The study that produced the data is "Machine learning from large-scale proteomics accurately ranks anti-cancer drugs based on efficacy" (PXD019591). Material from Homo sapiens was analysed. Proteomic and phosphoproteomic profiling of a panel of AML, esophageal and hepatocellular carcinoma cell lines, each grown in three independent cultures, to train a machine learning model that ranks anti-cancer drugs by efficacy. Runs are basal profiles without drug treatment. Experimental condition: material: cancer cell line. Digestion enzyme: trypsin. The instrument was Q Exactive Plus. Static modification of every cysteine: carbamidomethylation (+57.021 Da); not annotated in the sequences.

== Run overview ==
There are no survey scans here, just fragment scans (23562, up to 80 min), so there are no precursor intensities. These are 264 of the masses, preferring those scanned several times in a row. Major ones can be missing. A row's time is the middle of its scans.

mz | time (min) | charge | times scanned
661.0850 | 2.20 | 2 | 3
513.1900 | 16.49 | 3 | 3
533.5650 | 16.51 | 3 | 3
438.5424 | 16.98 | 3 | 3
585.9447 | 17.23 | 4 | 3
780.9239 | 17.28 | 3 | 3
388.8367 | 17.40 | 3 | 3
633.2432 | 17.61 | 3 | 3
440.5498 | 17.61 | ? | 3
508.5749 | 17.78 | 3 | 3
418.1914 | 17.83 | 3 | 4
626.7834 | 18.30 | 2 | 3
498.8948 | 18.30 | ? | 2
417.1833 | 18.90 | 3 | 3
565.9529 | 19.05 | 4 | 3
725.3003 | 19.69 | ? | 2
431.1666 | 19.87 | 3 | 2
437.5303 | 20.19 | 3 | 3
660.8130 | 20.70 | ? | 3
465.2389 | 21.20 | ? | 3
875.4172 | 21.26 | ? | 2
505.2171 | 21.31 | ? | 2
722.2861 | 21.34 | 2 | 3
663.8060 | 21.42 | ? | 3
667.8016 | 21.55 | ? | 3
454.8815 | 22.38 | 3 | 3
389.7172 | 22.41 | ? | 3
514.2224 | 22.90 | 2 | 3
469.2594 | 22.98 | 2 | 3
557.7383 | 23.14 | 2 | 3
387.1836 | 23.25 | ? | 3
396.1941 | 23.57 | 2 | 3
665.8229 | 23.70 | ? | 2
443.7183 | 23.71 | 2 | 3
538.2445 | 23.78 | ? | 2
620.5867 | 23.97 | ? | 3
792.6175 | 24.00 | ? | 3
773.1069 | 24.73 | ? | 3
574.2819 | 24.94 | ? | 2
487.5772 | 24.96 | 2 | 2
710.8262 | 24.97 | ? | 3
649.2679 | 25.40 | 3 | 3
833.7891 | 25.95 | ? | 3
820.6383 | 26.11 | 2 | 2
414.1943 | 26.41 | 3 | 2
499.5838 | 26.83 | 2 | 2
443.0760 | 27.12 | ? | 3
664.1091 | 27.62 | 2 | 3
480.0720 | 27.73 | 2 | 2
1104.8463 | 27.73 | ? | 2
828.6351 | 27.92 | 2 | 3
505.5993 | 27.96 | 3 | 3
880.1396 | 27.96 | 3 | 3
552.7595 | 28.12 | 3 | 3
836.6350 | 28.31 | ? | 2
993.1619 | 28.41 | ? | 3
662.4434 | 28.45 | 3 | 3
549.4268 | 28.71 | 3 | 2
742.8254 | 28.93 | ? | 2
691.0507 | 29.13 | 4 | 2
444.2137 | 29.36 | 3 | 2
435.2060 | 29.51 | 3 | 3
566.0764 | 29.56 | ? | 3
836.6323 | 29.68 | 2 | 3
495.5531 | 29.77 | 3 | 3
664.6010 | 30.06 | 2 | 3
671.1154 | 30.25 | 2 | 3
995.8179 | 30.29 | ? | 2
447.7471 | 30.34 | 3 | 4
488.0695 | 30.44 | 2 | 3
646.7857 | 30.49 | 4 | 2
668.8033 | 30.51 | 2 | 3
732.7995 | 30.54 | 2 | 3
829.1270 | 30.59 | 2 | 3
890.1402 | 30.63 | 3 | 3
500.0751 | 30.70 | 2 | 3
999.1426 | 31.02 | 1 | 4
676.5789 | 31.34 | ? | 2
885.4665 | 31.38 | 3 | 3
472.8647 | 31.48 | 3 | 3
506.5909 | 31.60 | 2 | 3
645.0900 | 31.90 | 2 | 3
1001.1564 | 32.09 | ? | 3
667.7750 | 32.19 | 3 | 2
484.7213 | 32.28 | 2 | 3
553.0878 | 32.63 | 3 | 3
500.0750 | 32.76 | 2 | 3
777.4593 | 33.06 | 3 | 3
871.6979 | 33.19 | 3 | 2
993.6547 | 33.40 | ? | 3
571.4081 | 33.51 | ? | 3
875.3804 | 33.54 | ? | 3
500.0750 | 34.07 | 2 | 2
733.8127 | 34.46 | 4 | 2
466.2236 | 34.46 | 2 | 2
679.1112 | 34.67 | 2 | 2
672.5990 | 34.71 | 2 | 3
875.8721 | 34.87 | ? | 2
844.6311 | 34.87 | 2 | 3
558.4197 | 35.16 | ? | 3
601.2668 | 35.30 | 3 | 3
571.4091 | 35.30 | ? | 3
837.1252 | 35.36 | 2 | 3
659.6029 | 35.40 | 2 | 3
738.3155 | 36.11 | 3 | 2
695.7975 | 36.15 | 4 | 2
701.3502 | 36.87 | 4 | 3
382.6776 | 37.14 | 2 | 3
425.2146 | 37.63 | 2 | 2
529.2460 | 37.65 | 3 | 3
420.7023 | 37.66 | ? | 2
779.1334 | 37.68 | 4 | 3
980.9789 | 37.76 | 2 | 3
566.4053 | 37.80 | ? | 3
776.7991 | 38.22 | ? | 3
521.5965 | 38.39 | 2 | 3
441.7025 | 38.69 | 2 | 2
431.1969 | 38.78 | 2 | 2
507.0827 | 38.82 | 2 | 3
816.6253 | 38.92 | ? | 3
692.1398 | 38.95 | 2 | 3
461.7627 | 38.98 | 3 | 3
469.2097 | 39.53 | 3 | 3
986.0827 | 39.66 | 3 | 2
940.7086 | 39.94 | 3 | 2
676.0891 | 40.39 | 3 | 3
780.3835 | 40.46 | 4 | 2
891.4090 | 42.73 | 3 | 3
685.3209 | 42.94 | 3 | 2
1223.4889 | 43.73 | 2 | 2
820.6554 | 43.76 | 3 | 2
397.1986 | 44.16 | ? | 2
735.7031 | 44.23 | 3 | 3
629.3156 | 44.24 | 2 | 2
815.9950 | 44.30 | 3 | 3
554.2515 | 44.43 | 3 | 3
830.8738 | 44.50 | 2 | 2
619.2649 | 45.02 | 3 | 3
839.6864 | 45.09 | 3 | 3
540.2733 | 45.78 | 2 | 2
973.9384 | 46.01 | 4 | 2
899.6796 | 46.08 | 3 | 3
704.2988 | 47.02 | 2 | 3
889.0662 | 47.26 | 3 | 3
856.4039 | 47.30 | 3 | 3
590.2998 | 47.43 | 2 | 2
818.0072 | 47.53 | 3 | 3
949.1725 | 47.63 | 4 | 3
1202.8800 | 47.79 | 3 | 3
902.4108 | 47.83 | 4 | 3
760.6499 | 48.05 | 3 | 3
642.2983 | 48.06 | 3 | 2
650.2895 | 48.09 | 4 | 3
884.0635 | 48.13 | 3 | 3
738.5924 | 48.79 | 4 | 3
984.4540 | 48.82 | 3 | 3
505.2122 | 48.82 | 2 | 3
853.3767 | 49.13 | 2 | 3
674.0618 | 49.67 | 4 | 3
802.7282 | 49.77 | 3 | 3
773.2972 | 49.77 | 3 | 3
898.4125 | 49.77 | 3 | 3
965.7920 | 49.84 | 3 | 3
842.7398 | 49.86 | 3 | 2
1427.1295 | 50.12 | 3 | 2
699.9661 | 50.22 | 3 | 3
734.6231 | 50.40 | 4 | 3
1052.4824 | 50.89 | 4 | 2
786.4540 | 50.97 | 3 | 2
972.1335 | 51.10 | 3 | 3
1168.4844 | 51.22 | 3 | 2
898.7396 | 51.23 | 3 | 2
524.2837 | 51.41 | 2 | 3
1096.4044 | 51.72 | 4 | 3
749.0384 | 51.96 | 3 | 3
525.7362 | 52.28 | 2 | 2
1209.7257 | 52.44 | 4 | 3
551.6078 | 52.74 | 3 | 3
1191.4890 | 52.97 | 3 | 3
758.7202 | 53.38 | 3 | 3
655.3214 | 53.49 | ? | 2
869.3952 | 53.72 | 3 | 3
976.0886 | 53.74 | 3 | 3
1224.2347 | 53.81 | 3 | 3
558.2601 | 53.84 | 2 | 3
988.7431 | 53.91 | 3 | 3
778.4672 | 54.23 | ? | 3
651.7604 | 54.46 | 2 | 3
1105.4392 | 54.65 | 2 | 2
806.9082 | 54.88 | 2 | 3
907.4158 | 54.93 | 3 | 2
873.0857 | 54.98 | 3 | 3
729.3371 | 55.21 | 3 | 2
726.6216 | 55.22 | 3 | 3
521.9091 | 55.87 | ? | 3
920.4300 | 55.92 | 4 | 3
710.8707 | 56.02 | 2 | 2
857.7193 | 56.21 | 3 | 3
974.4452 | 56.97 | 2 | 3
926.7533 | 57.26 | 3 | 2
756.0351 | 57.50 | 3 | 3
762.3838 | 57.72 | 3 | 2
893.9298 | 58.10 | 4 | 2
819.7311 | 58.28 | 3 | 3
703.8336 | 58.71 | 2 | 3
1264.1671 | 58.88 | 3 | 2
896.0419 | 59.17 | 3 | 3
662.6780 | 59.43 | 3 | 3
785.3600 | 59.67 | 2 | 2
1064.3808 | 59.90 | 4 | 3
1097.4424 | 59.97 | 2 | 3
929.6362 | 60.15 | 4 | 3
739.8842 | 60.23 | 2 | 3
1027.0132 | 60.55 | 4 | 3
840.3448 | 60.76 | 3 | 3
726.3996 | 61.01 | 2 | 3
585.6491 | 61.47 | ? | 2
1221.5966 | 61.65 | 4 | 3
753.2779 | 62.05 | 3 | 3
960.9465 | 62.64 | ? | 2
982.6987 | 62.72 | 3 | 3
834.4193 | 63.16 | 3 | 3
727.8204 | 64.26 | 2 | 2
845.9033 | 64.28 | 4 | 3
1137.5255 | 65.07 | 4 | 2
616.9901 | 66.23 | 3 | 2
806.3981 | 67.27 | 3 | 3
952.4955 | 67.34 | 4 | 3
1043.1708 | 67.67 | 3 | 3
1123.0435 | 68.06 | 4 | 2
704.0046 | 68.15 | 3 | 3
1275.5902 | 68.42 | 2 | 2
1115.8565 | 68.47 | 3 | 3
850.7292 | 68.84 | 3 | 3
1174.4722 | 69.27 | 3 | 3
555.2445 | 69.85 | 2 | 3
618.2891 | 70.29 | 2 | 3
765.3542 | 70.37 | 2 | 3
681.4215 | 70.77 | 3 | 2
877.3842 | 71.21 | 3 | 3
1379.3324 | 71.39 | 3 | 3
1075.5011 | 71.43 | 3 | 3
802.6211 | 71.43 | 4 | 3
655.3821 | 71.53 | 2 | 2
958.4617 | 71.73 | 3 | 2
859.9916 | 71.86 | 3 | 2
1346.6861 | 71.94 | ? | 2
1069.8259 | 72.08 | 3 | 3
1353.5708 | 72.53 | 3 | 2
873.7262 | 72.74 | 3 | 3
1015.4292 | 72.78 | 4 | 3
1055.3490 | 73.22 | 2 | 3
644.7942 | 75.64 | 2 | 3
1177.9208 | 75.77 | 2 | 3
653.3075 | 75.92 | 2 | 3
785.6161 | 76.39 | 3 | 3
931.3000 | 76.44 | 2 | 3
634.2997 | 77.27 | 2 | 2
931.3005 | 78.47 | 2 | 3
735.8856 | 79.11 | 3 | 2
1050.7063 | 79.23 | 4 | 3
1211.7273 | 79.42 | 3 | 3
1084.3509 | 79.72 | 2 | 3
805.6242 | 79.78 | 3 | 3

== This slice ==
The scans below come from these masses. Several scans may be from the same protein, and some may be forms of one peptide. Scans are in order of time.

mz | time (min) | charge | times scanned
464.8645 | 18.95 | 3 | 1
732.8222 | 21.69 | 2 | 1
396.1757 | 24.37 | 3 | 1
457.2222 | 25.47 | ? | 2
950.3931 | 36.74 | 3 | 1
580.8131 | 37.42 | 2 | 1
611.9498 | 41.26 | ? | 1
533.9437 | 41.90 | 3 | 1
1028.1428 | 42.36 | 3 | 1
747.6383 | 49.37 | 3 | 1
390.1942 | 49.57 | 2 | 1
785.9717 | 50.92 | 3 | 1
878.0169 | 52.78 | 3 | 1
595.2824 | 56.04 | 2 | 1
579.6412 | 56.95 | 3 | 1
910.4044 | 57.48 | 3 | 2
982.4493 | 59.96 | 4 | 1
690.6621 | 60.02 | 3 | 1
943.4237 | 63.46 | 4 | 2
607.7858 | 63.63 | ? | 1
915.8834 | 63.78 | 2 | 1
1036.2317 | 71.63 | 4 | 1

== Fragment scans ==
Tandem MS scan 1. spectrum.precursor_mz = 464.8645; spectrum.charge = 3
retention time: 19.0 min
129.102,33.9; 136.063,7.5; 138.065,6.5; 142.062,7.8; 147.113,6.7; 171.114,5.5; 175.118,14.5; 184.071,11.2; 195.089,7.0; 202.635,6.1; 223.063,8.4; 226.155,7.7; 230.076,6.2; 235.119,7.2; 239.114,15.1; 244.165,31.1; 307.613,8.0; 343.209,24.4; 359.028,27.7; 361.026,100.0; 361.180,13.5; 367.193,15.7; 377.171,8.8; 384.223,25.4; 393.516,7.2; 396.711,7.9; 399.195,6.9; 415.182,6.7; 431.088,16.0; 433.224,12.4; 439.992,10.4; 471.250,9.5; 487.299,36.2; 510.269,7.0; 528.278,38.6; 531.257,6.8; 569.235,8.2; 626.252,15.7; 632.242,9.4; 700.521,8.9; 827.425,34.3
Candidate peptides:
* NDTHPTTGSAS(ph)PK	90%
* NDTHPTTGS(ph)ASPK	5%
The peaks do not settle the modification site.
Protein: Myeloid cell surface antigen CD33 (CD33, P20138)
Matched peaks (first sequence):
y1-H2O	129.102
y1	147.113
y2-H2O	226.155
b2	230.076
y2	244.165
y4-H3PO4	384.223
y5-H3PO4	471.250
y6-H3PO4	528.278
y5	569.235
y6	626.252
y9-H3PO4	827.425

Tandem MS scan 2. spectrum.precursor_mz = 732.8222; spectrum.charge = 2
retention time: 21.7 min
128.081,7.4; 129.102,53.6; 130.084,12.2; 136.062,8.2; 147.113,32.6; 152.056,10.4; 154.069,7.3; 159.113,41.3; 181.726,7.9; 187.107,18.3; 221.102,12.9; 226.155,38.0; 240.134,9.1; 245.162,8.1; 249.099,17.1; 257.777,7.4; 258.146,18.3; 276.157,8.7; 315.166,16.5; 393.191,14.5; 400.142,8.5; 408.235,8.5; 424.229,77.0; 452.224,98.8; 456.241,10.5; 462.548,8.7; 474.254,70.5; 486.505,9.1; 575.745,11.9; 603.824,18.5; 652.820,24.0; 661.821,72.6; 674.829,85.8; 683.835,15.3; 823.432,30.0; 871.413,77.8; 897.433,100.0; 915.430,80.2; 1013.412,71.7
Candidate peptides:
* SVQHPSSTS(ph)PTEK	70%
* SVQHPSS(ph)TSPTEK	15%
* SVQHPS(ph)STSPTEK	10%
* SVQHPSST(ph)SPTEK	5%
The peaks do not settle the modification site.
Protein: DNA excision repair protein ERCC-6 (ERCC6, Q03468)
Matched peaks (first sequence):
y1-H2O	129.102
y1-NH3	130.084
y1	147.113
a2	159.113
b2	187.107
y2-H2O	258.146
y2	276.157
b3	315.166
a4	424.229
b4	452.224
y4-H2O	456.241
y4	474.254
y10^2	575.745
p-H3PO4^2	683.835
y9-H3PO4	915.430
y9	1013.412

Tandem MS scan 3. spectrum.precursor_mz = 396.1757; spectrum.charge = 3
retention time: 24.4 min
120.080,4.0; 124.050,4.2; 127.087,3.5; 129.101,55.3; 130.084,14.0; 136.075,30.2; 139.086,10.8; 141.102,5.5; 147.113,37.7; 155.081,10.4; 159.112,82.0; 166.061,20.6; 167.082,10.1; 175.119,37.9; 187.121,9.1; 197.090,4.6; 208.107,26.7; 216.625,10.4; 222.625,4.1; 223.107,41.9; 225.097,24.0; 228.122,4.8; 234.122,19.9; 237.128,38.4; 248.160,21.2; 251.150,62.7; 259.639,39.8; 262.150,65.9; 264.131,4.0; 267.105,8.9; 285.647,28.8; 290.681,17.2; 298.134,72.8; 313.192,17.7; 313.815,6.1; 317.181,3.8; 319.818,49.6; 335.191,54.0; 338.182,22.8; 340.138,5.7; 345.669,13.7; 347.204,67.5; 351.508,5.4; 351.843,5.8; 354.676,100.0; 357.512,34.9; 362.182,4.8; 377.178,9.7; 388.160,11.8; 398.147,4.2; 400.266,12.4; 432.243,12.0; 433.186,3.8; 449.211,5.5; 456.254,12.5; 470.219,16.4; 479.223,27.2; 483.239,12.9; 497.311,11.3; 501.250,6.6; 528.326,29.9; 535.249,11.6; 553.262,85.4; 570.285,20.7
Candidate peptides:
* LHSYSS(ph)PSTK	65%
* LHSYS(ph)SPSTK	30%
The peaks do not settle the modification site.
Protein: RNA-binding protein 15 (RBM15, Q96T37)
Matched peaks (first sequence):
y1-H2O	129.101
y1-NH3	130.084
Imm-Y	136.075
y1	147.113
y4^2	216.625
y2	248.160
b2	251.150
y3-H2O	317.181
y3	335.191
b3	338.182
y4	432.243
b4-H2O	483.239
b4	501.250

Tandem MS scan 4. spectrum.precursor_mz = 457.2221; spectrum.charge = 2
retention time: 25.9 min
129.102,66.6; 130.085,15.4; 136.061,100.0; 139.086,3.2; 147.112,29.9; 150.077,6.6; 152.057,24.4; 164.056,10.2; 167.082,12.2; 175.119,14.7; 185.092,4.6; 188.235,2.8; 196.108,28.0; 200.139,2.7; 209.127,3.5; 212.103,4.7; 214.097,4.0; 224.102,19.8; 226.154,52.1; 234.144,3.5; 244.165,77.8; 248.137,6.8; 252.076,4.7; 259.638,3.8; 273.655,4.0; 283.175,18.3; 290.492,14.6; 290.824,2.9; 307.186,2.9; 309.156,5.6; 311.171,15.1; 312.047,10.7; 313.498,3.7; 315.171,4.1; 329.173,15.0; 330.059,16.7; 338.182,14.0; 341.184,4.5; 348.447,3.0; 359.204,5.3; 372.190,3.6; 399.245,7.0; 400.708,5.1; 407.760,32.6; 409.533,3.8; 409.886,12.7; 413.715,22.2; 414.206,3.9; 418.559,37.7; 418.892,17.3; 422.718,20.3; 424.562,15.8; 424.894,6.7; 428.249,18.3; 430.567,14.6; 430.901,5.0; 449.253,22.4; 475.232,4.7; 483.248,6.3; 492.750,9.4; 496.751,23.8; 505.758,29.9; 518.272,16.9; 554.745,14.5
Candidate peptides:
* KADIAT(ph)SK	35%
* KADIATS(ph)K	10%
* another sequence or form	55%
The peaks do not settle the modification site.
Protein: Wings apart-like protein homolog (WAPL, Q7Z5K2), if the peptide is right
Matched peaks (first sequence):
y1-H2O	129.102
y1-NH3	130.085
y1	147.112
b2	200.139
y2	234.144
b4	428.249

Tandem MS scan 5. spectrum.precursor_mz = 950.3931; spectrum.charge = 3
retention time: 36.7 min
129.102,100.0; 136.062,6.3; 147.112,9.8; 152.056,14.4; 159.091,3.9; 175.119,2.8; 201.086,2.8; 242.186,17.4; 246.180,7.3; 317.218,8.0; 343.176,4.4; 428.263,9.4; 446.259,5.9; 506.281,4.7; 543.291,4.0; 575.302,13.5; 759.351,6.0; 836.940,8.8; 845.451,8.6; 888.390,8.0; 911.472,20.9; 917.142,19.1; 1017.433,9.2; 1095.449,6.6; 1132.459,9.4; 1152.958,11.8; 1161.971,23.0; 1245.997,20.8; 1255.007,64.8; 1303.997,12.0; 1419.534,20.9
Candidate peptides: no confident match

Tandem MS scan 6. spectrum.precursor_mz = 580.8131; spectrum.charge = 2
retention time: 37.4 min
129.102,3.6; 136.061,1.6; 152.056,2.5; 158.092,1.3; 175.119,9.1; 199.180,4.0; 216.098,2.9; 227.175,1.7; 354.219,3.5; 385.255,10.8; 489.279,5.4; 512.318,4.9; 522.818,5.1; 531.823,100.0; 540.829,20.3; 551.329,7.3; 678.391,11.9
Candidate peptides:
* LLERPS(ph)PIR	99%
Protein: RNA-binding protein 15 (RBM15, Q96T37)
Matched peaks:
y1-NH3	158.092
y1	175.119
a2	199.180
b2	227.175
y6-H3PO4^2	354.219
y3	385.255
b4	512.318
p-H3PO4^2	531.823
y5-H3PO4	551.329
b6-H3PO4	678.391

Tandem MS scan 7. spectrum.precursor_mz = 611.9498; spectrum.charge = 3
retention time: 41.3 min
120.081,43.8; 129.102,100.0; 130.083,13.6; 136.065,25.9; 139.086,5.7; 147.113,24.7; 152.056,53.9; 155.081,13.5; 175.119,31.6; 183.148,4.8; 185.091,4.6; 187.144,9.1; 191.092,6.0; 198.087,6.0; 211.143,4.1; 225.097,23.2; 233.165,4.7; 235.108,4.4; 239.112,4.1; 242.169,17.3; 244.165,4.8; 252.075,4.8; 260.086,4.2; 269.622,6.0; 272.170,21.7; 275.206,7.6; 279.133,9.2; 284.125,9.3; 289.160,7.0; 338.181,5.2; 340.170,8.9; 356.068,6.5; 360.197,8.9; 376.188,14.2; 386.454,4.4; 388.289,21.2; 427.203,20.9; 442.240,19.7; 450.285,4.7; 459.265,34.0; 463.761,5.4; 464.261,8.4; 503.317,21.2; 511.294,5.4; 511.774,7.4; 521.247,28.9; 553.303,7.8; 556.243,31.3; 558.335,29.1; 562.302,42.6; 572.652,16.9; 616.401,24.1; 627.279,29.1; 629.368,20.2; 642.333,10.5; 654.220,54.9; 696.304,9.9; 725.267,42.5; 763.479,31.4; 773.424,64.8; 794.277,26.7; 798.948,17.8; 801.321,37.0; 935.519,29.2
Candidate peptides:
* RNS(ph)SEASSGDFLDLKK	65%
* RNSS(ph)EASSGDFLDLKK	35%
The peaks do not settle the modification site.
Protein: Isoform 2 of Jupiter microtubule associated homolog 1 (JPT1, Q9UK76-2)
Matched peaks (first sequence):
Imm-F	120.081
y1-H2O	129.102
y1	147.113
internal SGD	260.086
y2	275.206
b3-H3PO4	340.170
internal DFL	376.188
y3	388.289
b4-H3PO4	427.203
y8-H2O^2	459.265
y4	503.317
y9^2	511.774
b5-H3PO4	556.243
y5	616.401
b6-H3PO4	627.279
b5	654.220
b6	725.267
y6	763.479
b7-H2O	794.277
y8	935.519

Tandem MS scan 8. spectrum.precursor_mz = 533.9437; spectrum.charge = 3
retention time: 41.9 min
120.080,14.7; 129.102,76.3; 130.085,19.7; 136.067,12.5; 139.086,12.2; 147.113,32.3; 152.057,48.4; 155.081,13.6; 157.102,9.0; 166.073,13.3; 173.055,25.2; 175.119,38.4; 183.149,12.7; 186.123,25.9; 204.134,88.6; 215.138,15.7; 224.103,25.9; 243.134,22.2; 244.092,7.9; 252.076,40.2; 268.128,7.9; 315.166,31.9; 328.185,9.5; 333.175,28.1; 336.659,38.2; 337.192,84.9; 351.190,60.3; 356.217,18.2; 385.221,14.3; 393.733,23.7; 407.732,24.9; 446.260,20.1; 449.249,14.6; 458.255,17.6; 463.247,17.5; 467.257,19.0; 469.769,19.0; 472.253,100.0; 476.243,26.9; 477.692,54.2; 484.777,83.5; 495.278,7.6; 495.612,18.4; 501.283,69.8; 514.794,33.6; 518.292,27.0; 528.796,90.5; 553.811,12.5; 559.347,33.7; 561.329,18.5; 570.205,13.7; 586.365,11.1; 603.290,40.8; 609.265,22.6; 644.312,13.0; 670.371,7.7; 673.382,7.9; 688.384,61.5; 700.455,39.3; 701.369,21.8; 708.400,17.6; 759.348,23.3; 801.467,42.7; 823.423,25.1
Candidate peptides:
* ELWSLFDFIFPGK selected as M+1	65%
* another sequence or form	35%
Protein: DNA excision repair protein ERCC-6 (ERCC6, Q03468), if the peptide is right
Matched peaks:
Imm-F	120.080
y1-H2O	129.102
y1-NH3	130.085
y1	147.113
y2-H2O	186.123
y2	204.134
a2	215.138
b2	243.134
y5	561.329
y6	708.400
y7	823.423

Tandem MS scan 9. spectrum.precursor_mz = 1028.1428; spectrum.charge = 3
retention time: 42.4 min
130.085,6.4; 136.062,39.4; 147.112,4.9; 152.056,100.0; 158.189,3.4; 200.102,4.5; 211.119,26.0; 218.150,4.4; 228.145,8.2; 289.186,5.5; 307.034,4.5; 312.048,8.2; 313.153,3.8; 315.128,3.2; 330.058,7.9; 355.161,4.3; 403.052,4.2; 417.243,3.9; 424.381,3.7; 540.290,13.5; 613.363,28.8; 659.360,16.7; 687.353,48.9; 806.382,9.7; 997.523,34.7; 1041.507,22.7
Candidate peptides:
* ARPSQFPEQSSSAQQNGSVSDIS(ph)PVQAAK selected as M+1	55%
* ARPSQFPEQS(ph)SSAQQN(deam)GSVSDISPVQAAK	25%
* ARPSQFPEQSSSAQQNGSVS(ph)DISPVQAAK selected as M+1	5%
* another sequence or form	15%
Protein: Kinesin-like protein KIF2A (KIF2A, O00139)
Matched peaks (first sequence):
y1-NH3	130.085
y1	147.112
internal AQ	200.102
b2-NH3	211.119
y2	218.150
b2	228.145
y3	289.186
internal PEQ	355.161
y4	417.243
b5	540.290
y6	613.363
a6	659.360
b6	687.353
b15-H2O^2	806.382
y10-H3PO4	997.523
b9	1041.507

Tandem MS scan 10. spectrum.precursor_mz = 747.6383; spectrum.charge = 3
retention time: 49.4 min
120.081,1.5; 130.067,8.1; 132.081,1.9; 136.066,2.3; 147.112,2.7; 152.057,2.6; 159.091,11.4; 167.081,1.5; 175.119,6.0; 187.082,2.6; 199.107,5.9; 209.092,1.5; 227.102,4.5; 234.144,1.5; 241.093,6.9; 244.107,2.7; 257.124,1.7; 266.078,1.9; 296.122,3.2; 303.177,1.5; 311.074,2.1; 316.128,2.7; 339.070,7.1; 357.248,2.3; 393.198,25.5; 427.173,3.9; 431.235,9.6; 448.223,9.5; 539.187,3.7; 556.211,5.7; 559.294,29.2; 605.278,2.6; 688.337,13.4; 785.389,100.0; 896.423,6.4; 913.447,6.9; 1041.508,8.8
Candidate peptides:
* S(ph)GNWESSEGWGAQPEGAGAQR	95%
Protein: Sorting nexin-9 (SNX9, Q9Y5X1)
Matched peaks:
Imm-W	159.091
y1	175.119
internal PE-CO	199.107
internal PE-H2O	209.092
internal PE	227.102
b3-H3PO4	241.093
internal GW	244.107
internal GAQ	257.124
y2	303.177
a3	311.074
internal WE	316.128
b3	339.070
y8^2	393.198
b4-H3PO4	427.173
y4	431.235
y9-H2O^2	448.223
b5-H3PO4	556.211
y6	559.294
y7	688.337
y8	785.389
y9-NH3	896.423
y9	913.447
y11	1041.508

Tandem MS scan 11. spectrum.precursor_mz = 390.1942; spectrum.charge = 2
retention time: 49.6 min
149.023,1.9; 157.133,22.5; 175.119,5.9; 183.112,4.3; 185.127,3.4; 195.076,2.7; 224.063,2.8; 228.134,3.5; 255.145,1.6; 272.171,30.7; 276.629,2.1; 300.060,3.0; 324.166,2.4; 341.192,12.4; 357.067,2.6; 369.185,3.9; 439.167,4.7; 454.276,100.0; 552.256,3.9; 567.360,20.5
Candidate peptides:
* GAVLS(ph)PR	99%
Protein: Stereocilin (STRC, Q7RTU9) (or a close relative)
Matched peaks:
y1	175.119
b3	228.134
y2-NH3	255.145
y2	272.171
y4^2	276.629
y3-H3PO4	341.192
y3	439.167
y4-H3PO4	454.276
y4	552.256

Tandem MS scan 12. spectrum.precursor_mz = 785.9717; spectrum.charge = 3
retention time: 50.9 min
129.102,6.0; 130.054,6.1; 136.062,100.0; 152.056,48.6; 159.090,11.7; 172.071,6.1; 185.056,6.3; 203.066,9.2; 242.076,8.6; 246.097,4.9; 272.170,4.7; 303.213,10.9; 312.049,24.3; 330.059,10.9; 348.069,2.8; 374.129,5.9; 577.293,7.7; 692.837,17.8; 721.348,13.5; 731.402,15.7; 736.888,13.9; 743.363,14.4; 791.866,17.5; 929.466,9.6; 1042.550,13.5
Candidate peptides:
* DSGNWDTS(ph)GSELS(ph)EGELEKR	40%
* DSGNWDTSGS(ph)ELS(ph)EGELEKR	25%
* DSGNWDT(ph)SGSELS(ph)EGELEKR	20%
* another sequence or form	15%
The peaks do not settle the modification site.
Protein: Pre-mRNA-processing factor 40 homolog A (PRPF40A, O75400)
Matched peaks (first sequence):
Imm-W	159.090
b2-H2O	185.056
b2	203.066
b3-H2O	242.076
y2	303.213
b4	374.129
y6	731.402
y8-H3PO4	929.466
y9-H3PO4	1042.550

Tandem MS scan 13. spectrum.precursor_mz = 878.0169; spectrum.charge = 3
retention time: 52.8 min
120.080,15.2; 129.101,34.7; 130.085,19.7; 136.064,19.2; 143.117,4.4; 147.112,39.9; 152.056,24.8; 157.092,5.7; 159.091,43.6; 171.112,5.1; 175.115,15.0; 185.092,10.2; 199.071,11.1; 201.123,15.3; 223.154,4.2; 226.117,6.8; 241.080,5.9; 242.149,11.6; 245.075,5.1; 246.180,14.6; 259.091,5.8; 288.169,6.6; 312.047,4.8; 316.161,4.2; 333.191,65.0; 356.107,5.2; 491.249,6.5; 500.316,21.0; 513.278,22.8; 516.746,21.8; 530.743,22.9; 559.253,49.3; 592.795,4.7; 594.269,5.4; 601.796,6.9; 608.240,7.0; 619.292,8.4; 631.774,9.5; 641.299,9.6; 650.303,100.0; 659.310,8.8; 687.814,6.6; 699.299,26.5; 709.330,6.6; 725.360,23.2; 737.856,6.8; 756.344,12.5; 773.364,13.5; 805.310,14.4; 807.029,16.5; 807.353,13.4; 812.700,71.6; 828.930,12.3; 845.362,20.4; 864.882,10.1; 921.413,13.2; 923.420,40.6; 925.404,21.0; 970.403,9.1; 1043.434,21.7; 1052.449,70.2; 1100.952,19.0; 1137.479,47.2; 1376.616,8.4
Candidate peptides:
* DIQRPDS(ph)EHGLS(ph)PDSENFDWK	99%
Protein: Adenomatous polyposis coli protein (APC, P25054)
Matched peaks:
Imm-F	120.080
y1-H2O	129.101
y1-NH3	130.085
internal GL-CO	143.117
y1	147.112
Imm-W	159.091
internal GL	171.112
a2	201.123
internal IQ	242.149
y2-NH3	316.161
y2	333.191
b4	513.278
b9-H3PO4^2	530.743
b10-H3PO4^2	559.253
b10^2	608.240
b12-H3PO4^2	699.299
y5	709.330
b6	725.360
p-H3PO4^3	845.362
b8-H3PO4	923.420
y7	925.404
b17-H3PO4^2	970.403
y9	1137.479
y12-H3PO4	1376.616

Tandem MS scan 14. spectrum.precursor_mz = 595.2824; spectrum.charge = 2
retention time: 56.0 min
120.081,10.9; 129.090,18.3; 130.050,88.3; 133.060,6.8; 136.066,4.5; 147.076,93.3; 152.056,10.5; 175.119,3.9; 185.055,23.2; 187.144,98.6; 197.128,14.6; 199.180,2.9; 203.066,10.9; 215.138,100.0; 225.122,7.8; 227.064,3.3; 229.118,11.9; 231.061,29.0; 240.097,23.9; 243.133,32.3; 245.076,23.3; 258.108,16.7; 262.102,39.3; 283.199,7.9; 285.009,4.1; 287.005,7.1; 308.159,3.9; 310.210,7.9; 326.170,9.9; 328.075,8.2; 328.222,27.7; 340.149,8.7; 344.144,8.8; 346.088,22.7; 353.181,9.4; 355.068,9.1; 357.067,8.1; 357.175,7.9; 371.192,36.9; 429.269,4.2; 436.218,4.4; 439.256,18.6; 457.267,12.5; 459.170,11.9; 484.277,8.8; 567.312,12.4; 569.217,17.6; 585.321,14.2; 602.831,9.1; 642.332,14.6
Candidate peptides:
* TLLEQLDDDQ	99%
Protein: Pre-mRNA-processing factor 40 homolog A (PRPF40A, O75400)
Matched peaks:
y1-NH3	130.050
y1	147.076
a2	187.144
b2-H2O	197.128
internal DD-CO	203.066
b2	215.138
internal LE-H2O	225.122
internal LD	229.118
internal DD	231.061
internal EQ-H2O	240.097
internal LE	243.133
y2-NH3	245.076
internal EQ	258.108
y2	262.102
b3-H2O	310.210
b3	328.222
internal LDD	344.144
internal DDD	346.088
internal LEQ-H2O	353.181
internal QLD	357.175
internal LEQ	371.192
a4	429.269
b4-H2O	439.256
b4	457.267
internal LDDD	459.170
internal LLEQ	484.277
b5-H2O	567.312
b5	585.321

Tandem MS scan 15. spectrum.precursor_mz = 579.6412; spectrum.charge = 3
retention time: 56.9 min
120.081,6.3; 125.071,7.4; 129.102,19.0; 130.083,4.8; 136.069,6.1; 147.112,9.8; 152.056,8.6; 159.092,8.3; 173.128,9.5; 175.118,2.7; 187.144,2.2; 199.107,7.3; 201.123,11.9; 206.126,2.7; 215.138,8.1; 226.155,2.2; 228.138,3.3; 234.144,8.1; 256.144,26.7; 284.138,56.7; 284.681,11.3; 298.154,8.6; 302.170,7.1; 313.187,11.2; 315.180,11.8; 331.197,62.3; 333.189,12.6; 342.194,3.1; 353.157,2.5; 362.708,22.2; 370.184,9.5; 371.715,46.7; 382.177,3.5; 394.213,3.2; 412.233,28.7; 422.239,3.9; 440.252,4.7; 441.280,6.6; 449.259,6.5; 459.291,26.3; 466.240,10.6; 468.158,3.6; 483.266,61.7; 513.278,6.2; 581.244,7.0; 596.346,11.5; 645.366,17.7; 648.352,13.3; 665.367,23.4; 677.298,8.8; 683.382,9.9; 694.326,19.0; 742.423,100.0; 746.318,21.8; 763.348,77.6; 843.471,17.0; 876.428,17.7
Candidate peptides:
* ASRPALS(ph)LQETRKAK selected as M+1	30%
* ASRPALS(ph)LQ(deam)ETRKAK	30%
* another sequence or form	40%
A deamidated peptide is hard to tell from a heavier isotope of the unmodified one.
Protein: Mitogen-activated protein kinase kinase kinase 2 (MAP3K2, Q9Y2U5), if the peptide is right
Matched peaks (first sequence):
y1-H2O	129.102
y1	147.112
y2-NH3	201.123
b3-NH3	298.154
b3	315.180
b7-H3PO4^2	333.189
b7^2	382.177
b4-H2O	394.213
b4	412.233
y7-NH3^2	422.239
b5-NH3	466.240
b5	483.266
b6	596.346
b7-H3PO4	665.367
b7-NH3	746.318
b7	763.348
y7-NH3	843.471
b8	876.428

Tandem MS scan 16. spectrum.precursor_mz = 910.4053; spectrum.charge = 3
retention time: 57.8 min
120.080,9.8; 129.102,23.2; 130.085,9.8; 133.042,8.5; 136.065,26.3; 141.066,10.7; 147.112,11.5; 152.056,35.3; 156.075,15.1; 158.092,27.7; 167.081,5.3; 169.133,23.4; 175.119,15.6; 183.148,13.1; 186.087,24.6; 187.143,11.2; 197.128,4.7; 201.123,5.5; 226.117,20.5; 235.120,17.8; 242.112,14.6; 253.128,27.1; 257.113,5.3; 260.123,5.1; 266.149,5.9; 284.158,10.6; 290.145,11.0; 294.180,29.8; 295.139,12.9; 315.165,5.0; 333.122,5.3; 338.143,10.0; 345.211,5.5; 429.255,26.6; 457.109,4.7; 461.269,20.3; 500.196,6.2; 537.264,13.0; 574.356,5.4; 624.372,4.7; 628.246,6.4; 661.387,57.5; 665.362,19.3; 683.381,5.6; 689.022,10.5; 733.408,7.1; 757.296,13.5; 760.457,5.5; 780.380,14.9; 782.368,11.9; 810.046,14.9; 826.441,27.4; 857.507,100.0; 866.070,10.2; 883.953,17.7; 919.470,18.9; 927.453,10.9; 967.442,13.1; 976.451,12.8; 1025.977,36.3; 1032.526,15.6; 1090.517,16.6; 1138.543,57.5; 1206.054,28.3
Candidate peptides:
* NATS(ph)PQVQRPSFMDYFDKQDFK	95%
* NAT(ph)SPQVQRPSFMDYFDKQDFK	5%
The peaks do not settle the modification site.
Protein: Serine/threonine-protein kinase 3 (STK3, Q13188)
Matched peaks (first sequence):
Imm-F	120.080
y1-H2O	129.102
y1-NH3	130.085
y1	147.112
a2	158.092
b2	186.087
y2	294.180
y4	537.264
y5	665.362
y6	780.380
y7	927.453
y15-H2O^2	967.442
y15^2	976.451
y16^2	1025.977
y8	1090.517
y18^2	1138.543

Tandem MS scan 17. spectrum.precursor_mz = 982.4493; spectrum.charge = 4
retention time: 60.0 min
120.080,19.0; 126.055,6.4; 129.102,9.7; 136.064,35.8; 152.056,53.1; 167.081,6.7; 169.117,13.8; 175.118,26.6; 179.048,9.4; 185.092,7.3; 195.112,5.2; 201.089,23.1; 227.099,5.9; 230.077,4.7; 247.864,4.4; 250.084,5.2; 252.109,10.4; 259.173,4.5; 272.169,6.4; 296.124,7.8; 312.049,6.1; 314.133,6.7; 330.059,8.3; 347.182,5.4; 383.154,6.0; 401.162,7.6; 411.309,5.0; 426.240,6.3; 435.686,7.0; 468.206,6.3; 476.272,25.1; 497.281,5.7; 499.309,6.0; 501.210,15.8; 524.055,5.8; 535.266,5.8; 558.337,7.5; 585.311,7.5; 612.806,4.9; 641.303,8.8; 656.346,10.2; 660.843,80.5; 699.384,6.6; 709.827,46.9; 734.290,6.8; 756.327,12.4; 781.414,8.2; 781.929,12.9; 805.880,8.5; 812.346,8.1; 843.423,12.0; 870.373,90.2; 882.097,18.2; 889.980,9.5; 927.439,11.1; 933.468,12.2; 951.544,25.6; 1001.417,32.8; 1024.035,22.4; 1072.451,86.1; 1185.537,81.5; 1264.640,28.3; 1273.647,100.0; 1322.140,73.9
Candidate peptides:
* HNLFEDNMALPS(ph)ESVSSLTDLKPPTGSNQAS(ph)PARR	20%
* HNLFEDNMALPSES(ph)VSSLTDLKPPTGSNQAS(ph)PARR	15%
* HNLFEDNMALPSESVS(ph)SLTDLKPPTGSNQAS(ph)PARR	10%
* HNLFEDNMALPSESVSS(ph)LTDLKPPTGSNQAS(ph)PARR	10%
* another sequence or form	45%
The peaks do not settle the modification site.
Protein: Protein Niban 1 (NIBAN1, Q9BZQ8), if the peptide is right
Matched peaks (first sequence):
Imm-F	120.080
y1	175.118
internal PP	195.112
internal DN	230.077
b2	252.109
b3-H2O	347.182
b7^2	435.686
y4	499.309
b8^2	501.210
b5	641.303
y13-H3PO4^2	660.843
y13^2	709.827
b6	756.327
b7	870.373
b8	1001.417
b9	1072.451
b10	1185.537

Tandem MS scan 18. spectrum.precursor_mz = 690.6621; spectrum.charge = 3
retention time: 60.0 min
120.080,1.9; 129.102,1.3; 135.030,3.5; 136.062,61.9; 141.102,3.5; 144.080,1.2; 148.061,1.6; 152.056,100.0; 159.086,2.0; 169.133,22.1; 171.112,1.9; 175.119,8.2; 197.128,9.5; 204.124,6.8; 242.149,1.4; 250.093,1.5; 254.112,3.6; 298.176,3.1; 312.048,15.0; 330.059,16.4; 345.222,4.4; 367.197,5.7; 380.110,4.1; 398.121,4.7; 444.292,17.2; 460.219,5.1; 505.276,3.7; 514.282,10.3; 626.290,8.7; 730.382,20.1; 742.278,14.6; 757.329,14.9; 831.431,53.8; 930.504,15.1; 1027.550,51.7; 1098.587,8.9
Candidate peptides:
* PSSINY(ph)MVAPVTGNDVGIR	35%
* PS(ph)SINYMVAPVTGNDVGIR	35%
* PSS(ph)INYMVAPVTGNDVGIR	25%
The peaks do not settle the modification site.
Protein: Syntenin-1 (SDCBP, O00560)
Matched peaks (first sequence):
internal PV-CO	169.133
internal VA	171.112
y1	175.119
internal PV	197.128
b3-H2O	254.112
internal PVT	298.176
y3	345.222
b4-H2O	367.197
y4	444.292
y10-H2O^2	505.276
y10^2	514.282
y7	730.382
b6	742.278
y8	831.431
y9	930.504
y10	1027.550
y11	1098.587

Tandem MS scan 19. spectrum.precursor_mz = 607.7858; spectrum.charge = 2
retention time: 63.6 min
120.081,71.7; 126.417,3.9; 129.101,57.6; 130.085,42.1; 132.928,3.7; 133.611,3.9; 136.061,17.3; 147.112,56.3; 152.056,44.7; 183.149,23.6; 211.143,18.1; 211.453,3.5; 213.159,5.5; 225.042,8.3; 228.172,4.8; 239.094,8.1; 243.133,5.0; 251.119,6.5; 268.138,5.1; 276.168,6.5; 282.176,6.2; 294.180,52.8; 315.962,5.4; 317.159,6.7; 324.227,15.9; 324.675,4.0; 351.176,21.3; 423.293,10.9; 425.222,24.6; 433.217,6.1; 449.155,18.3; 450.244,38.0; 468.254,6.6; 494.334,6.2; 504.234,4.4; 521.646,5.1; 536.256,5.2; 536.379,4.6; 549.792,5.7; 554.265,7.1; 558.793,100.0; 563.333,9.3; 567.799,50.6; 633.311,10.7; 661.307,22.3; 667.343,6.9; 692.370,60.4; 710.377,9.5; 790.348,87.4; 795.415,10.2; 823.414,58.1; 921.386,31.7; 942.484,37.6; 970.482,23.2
Candidate peptides:
* (pyro)-QRT(ph)VIEMFK	99%
Protein: Histone-lysine N-methyltransferase EHMT1 (EHMT1, Q9H9B1)
Matched peaks:
Imm-F	120.081
y1-H2O	129.101
y1-NH3	130.085
y1	147.112
internal VI	213.159
internal IE	243.133
b2	268.138
y2-H2O	276.168
y2	294.180
b3-H3PO4	351.176
y3	425.222
b3	449.155
b4-H3PO4	450.244
y4-H2O	536.256
y4	554.265
p-H3PO4^2	558.793
b5-H3PO4	563.333
a5	633.311
b5	661.307
y5	667.343
b6-H3PO4	692.370
b6	790.348
b7-H3PO4	823.414
b7	921.386
b8-H3PO4	970.482

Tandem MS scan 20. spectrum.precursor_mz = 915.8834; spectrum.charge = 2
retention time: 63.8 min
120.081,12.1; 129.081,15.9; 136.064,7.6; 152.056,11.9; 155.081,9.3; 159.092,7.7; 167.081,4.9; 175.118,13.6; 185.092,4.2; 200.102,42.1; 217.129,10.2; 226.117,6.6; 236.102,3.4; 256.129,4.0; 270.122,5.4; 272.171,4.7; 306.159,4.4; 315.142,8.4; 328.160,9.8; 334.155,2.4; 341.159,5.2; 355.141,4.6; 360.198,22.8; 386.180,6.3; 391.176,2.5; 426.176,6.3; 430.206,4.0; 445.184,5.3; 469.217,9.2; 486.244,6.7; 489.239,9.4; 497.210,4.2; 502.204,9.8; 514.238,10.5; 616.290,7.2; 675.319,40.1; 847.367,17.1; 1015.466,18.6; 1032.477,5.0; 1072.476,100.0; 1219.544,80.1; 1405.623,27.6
Candidate peptides:
* GAAQWFGVS(ph)GDWEGQR	99%
Protein: Inactive rhomboid protein 2 (RHBDF2, Q6PJF5)
Matched peaks:
Imm-F	120.081
Imm-W	159.092
y1	175.118
b3	200.102
internal WF-CO	306.159
internal QW	315.142
b4	328.160
internal WF	334.155
y3	360.198
internal AQW	386.180
internal WFG	391.176
a5	486.244
y4	489.239
b5-NH3	497.210
b5	514.238
y5	675.319
y7	847.367
y10-H3PO4	1072.476
y11-H3PO4	1219.544
y12-H3PO4	1405.623

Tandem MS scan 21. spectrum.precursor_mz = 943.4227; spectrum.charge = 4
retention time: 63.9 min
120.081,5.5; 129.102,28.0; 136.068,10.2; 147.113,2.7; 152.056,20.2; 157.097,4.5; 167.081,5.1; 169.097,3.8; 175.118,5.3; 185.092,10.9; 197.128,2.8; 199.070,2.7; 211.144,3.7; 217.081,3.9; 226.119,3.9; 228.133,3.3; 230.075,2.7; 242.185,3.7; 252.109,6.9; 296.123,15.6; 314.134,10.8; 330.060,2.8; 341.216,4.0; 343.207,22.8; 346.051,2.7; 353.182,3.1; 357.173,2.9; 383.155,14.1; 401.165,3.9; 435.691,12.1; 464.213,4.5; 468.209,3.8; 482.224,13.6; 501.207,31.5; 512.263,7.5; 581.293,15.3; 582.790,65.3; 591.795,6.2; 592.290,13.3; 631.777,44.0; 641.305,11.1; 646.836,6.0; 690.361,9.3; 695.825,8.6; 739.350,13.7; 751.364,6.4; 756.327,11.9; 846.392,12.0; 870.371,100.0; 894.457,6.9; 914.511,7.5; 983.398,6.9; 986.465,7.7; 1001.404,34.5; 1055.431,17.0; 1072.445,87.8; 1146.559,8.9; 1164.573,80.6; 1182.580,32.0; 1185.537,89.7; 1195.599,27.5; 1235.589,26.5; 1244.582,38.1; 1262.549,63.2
Candidate peptides:
* HNLFEDNMALPSES(ph)VSSLTDLKPPTGSNQAS(ph)PAR	25%
* HNLFEDNMALPS(ph)ESVSSLTDLKPPTGSNQAS(ph)PAR	20%
* HNLFEDNMALPSESVS(ph)SLTDLKPPTGSNQAS(ph)PAR	20%
* HNLFEDNMALPSESVSS(ph)LTDLKPPTGSNQAS(ph)PAR	15%
* another sequence or form	20%
The peaks do not settle the modification site.
Protein: Protein Niban 1 (NIBAN1, Q9BZQ8), if the peptide is right
Matched peaks (first sequence):
Imm-F	120.081
internal PS-CO	157.097
internal PS-H2O	167.081
internal PA	169.097
y1	175.118
internal PS	185.092
internal SE-H2O	199.070
internal LP	211.144
internal SE	217.081
internal NL	228.133
internal DN	230.075
internal LK	242.185
b2	252.109
internal PSE-H2O	296.123
internal PSE	314.134
y3	343.207
internal PPTG	353.182
b7^2	435.691
y13^3	464.213
b8^2	501.207
b4	512.263
y12-H3PO4^2	582.790
y12^2	631.777
b5	641.305
y13-H3PO4^2	646.836
y13^2	695.825
b6	756.327
b7	870.371
b8-H2O	983.398
b8	1001.404
b9-NH3	1055.431
b9	1072.445
y12-H3PO4	1164.573
b10	1185.537
y24-H3PO4^2	1244.582
y12	1262.549

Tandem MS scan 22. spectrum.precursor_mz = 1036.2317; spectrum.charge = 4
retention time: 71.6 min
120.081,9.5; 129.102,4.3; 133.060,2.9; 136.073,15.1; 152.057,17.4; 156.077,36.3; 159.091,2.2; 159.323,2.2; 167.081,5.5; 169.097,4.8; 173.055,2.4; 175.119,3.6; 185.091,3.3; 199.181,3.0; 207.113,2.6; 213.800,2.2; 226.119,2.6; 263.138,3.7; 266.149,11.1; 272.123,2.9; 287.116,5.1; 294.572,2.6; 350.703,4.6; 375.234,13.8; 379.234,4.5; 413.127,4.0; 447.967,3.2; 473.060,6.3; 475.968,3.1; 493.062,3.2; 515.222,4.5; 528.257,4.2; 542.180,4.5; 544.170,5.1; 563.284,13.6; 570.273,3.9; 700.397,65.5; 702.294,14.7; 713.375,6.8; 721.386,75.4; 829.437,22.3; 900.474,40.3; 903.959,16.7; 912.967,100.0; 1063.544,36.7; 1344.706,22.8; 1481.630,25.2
Candidate peptides:
* ADS(ph)HEGEVAEGKLPS(ph)PPGPQELLDSPPALYAEPLDSLR	40%
* ADS(ph)HEGEVAEGKLPSPPGPQELLDS(ph)PPALYAEPLDSLR	15%
* another sequence or form	45%
The peaks do not settle the modification site.
Protein: Docking protein 1 (DOK1, Q99704), if the peptide is right
Matched peaks (first sequence):
Imm-Y	136.073
internal SP-H2O	167.081
internal PA	169.097
y1	175.119
internal SP	185.091
internal PQ	226.119
internal PPA	266.149
y6^2	350.703
y3	375.234
internal PPAL	379.234
y6	700.397
b13^2	702.294
y13^2	721.386
y7	829.437
y8	900.474
y9	1063.544
y12	1344.706

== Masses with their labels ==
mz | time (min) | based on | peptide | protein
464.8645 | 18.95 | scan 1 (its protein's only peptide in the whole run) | NDTHPTTGSAS(ph)PK (site uncertain) | CD33 (rests on one peptide)
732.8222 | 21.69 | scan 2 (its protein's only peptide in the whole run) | SVQHPSSTS(ph)PTEK (site uncertain) | ERCC6 (rests on one peptide)
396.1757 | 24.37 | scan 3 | LHSYSS(ph)PSTK (site uncertain) | RBM15
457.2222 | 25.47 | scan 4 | KADIAT(ph)SK (only a guess) | WAPL, if the peptide is right
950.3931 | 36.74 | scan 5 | no label | -
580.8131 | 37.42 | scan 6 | LLERPS(ph)PIR | RBM15
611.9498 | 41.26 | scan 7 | RNS(ph)SEASSGDFLDLKK (site uncertain) | JPT1
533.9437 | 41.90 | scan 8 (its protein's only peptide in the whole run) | ELWSLFDFIFPGK selected as M+1 (uncertain) | ERCC6, if the peptide is right (rests on one peptide)
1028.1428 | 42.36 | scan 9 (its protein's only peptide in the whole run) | ARPSQFPEQSSSAQQNGSVSDIS(ph)PVQAAK selected as M+1 (modification uncertain) | KIF2A (rests on one peptide)
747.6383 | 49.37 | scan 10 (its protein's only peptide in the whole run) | S(ph)GNWESSEGWGAQPEGAGAQR | SNX9 (rests on one peptide)
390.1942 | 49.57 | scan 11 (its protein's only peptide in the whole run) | GAVLS(ph)PR | STRC (or a close relative) (rests on one peptide)
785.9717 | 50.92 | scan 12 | DSGNWDTS(ph)GSELS(ph)EGELEKR (site uncertain) | PRPF40A
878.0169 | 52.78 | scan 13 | DIQRPDS(ph)EHGLS(ph)PDSENFDWK | APC
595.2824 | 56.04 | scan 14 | TLLEQLDDDQ | PRPF40A
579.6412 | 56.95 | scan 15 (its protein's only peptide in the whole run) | ASRPALS(ph)LQETRKAK selected as M+1 (only a guess) | MAP3K2, if the peptide is right (rests on one peptide)
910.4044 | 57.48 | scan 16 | NATS(ph)PQVQRPSFMDYFDKQDFK (site uncertain) | STK3
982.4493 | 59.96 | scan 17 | HNLFEDNMALPS(ph)ESVSSLTDLKPPTGSNQAS(ph)PARR (only a guess) | NIBAN1, if the peptide is right
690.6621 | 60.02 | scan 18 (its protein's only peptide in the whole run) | PSSINY(ph)MVAPVTGNDVGIR (site uncertain) | SDCBP (rests on one peptide)
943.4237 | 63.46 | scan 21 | HNLFEDNMALPSES(ph)VSSLTDLKPPTGSNQAS(ph)PAR (only a guess) | NIBAN1, if the peptide is right
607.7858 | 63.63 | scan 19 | (pyro)-QRT(ph)VIEMFK | EHMT1
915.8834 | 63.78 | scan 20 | GAAQWFGVS(ph)GDWEGQR | RHBDF2
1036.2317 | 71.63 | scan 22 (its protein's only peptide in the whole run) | ADS(ph)HEGEVAEGKLPS(ph)PPGPQELLDSPPALYAEPLDSLR (only a guess) | DOK1, if the peptide is right (rests on one peptide)

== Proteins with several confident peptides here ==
- Scans 3 and 6: 2 peptides of RNA-binding protein 15 (RBM15, Q96T37). These scans cover residues 123-132 and 695-703 of its 977 residues.
- Scans 12 and 14: 2 peptides of Pre-mRNA-processing factor 40 homolog A (PRPF40A, O75400). These scans cover residues 926-945 and 948-957 of its 957 residues.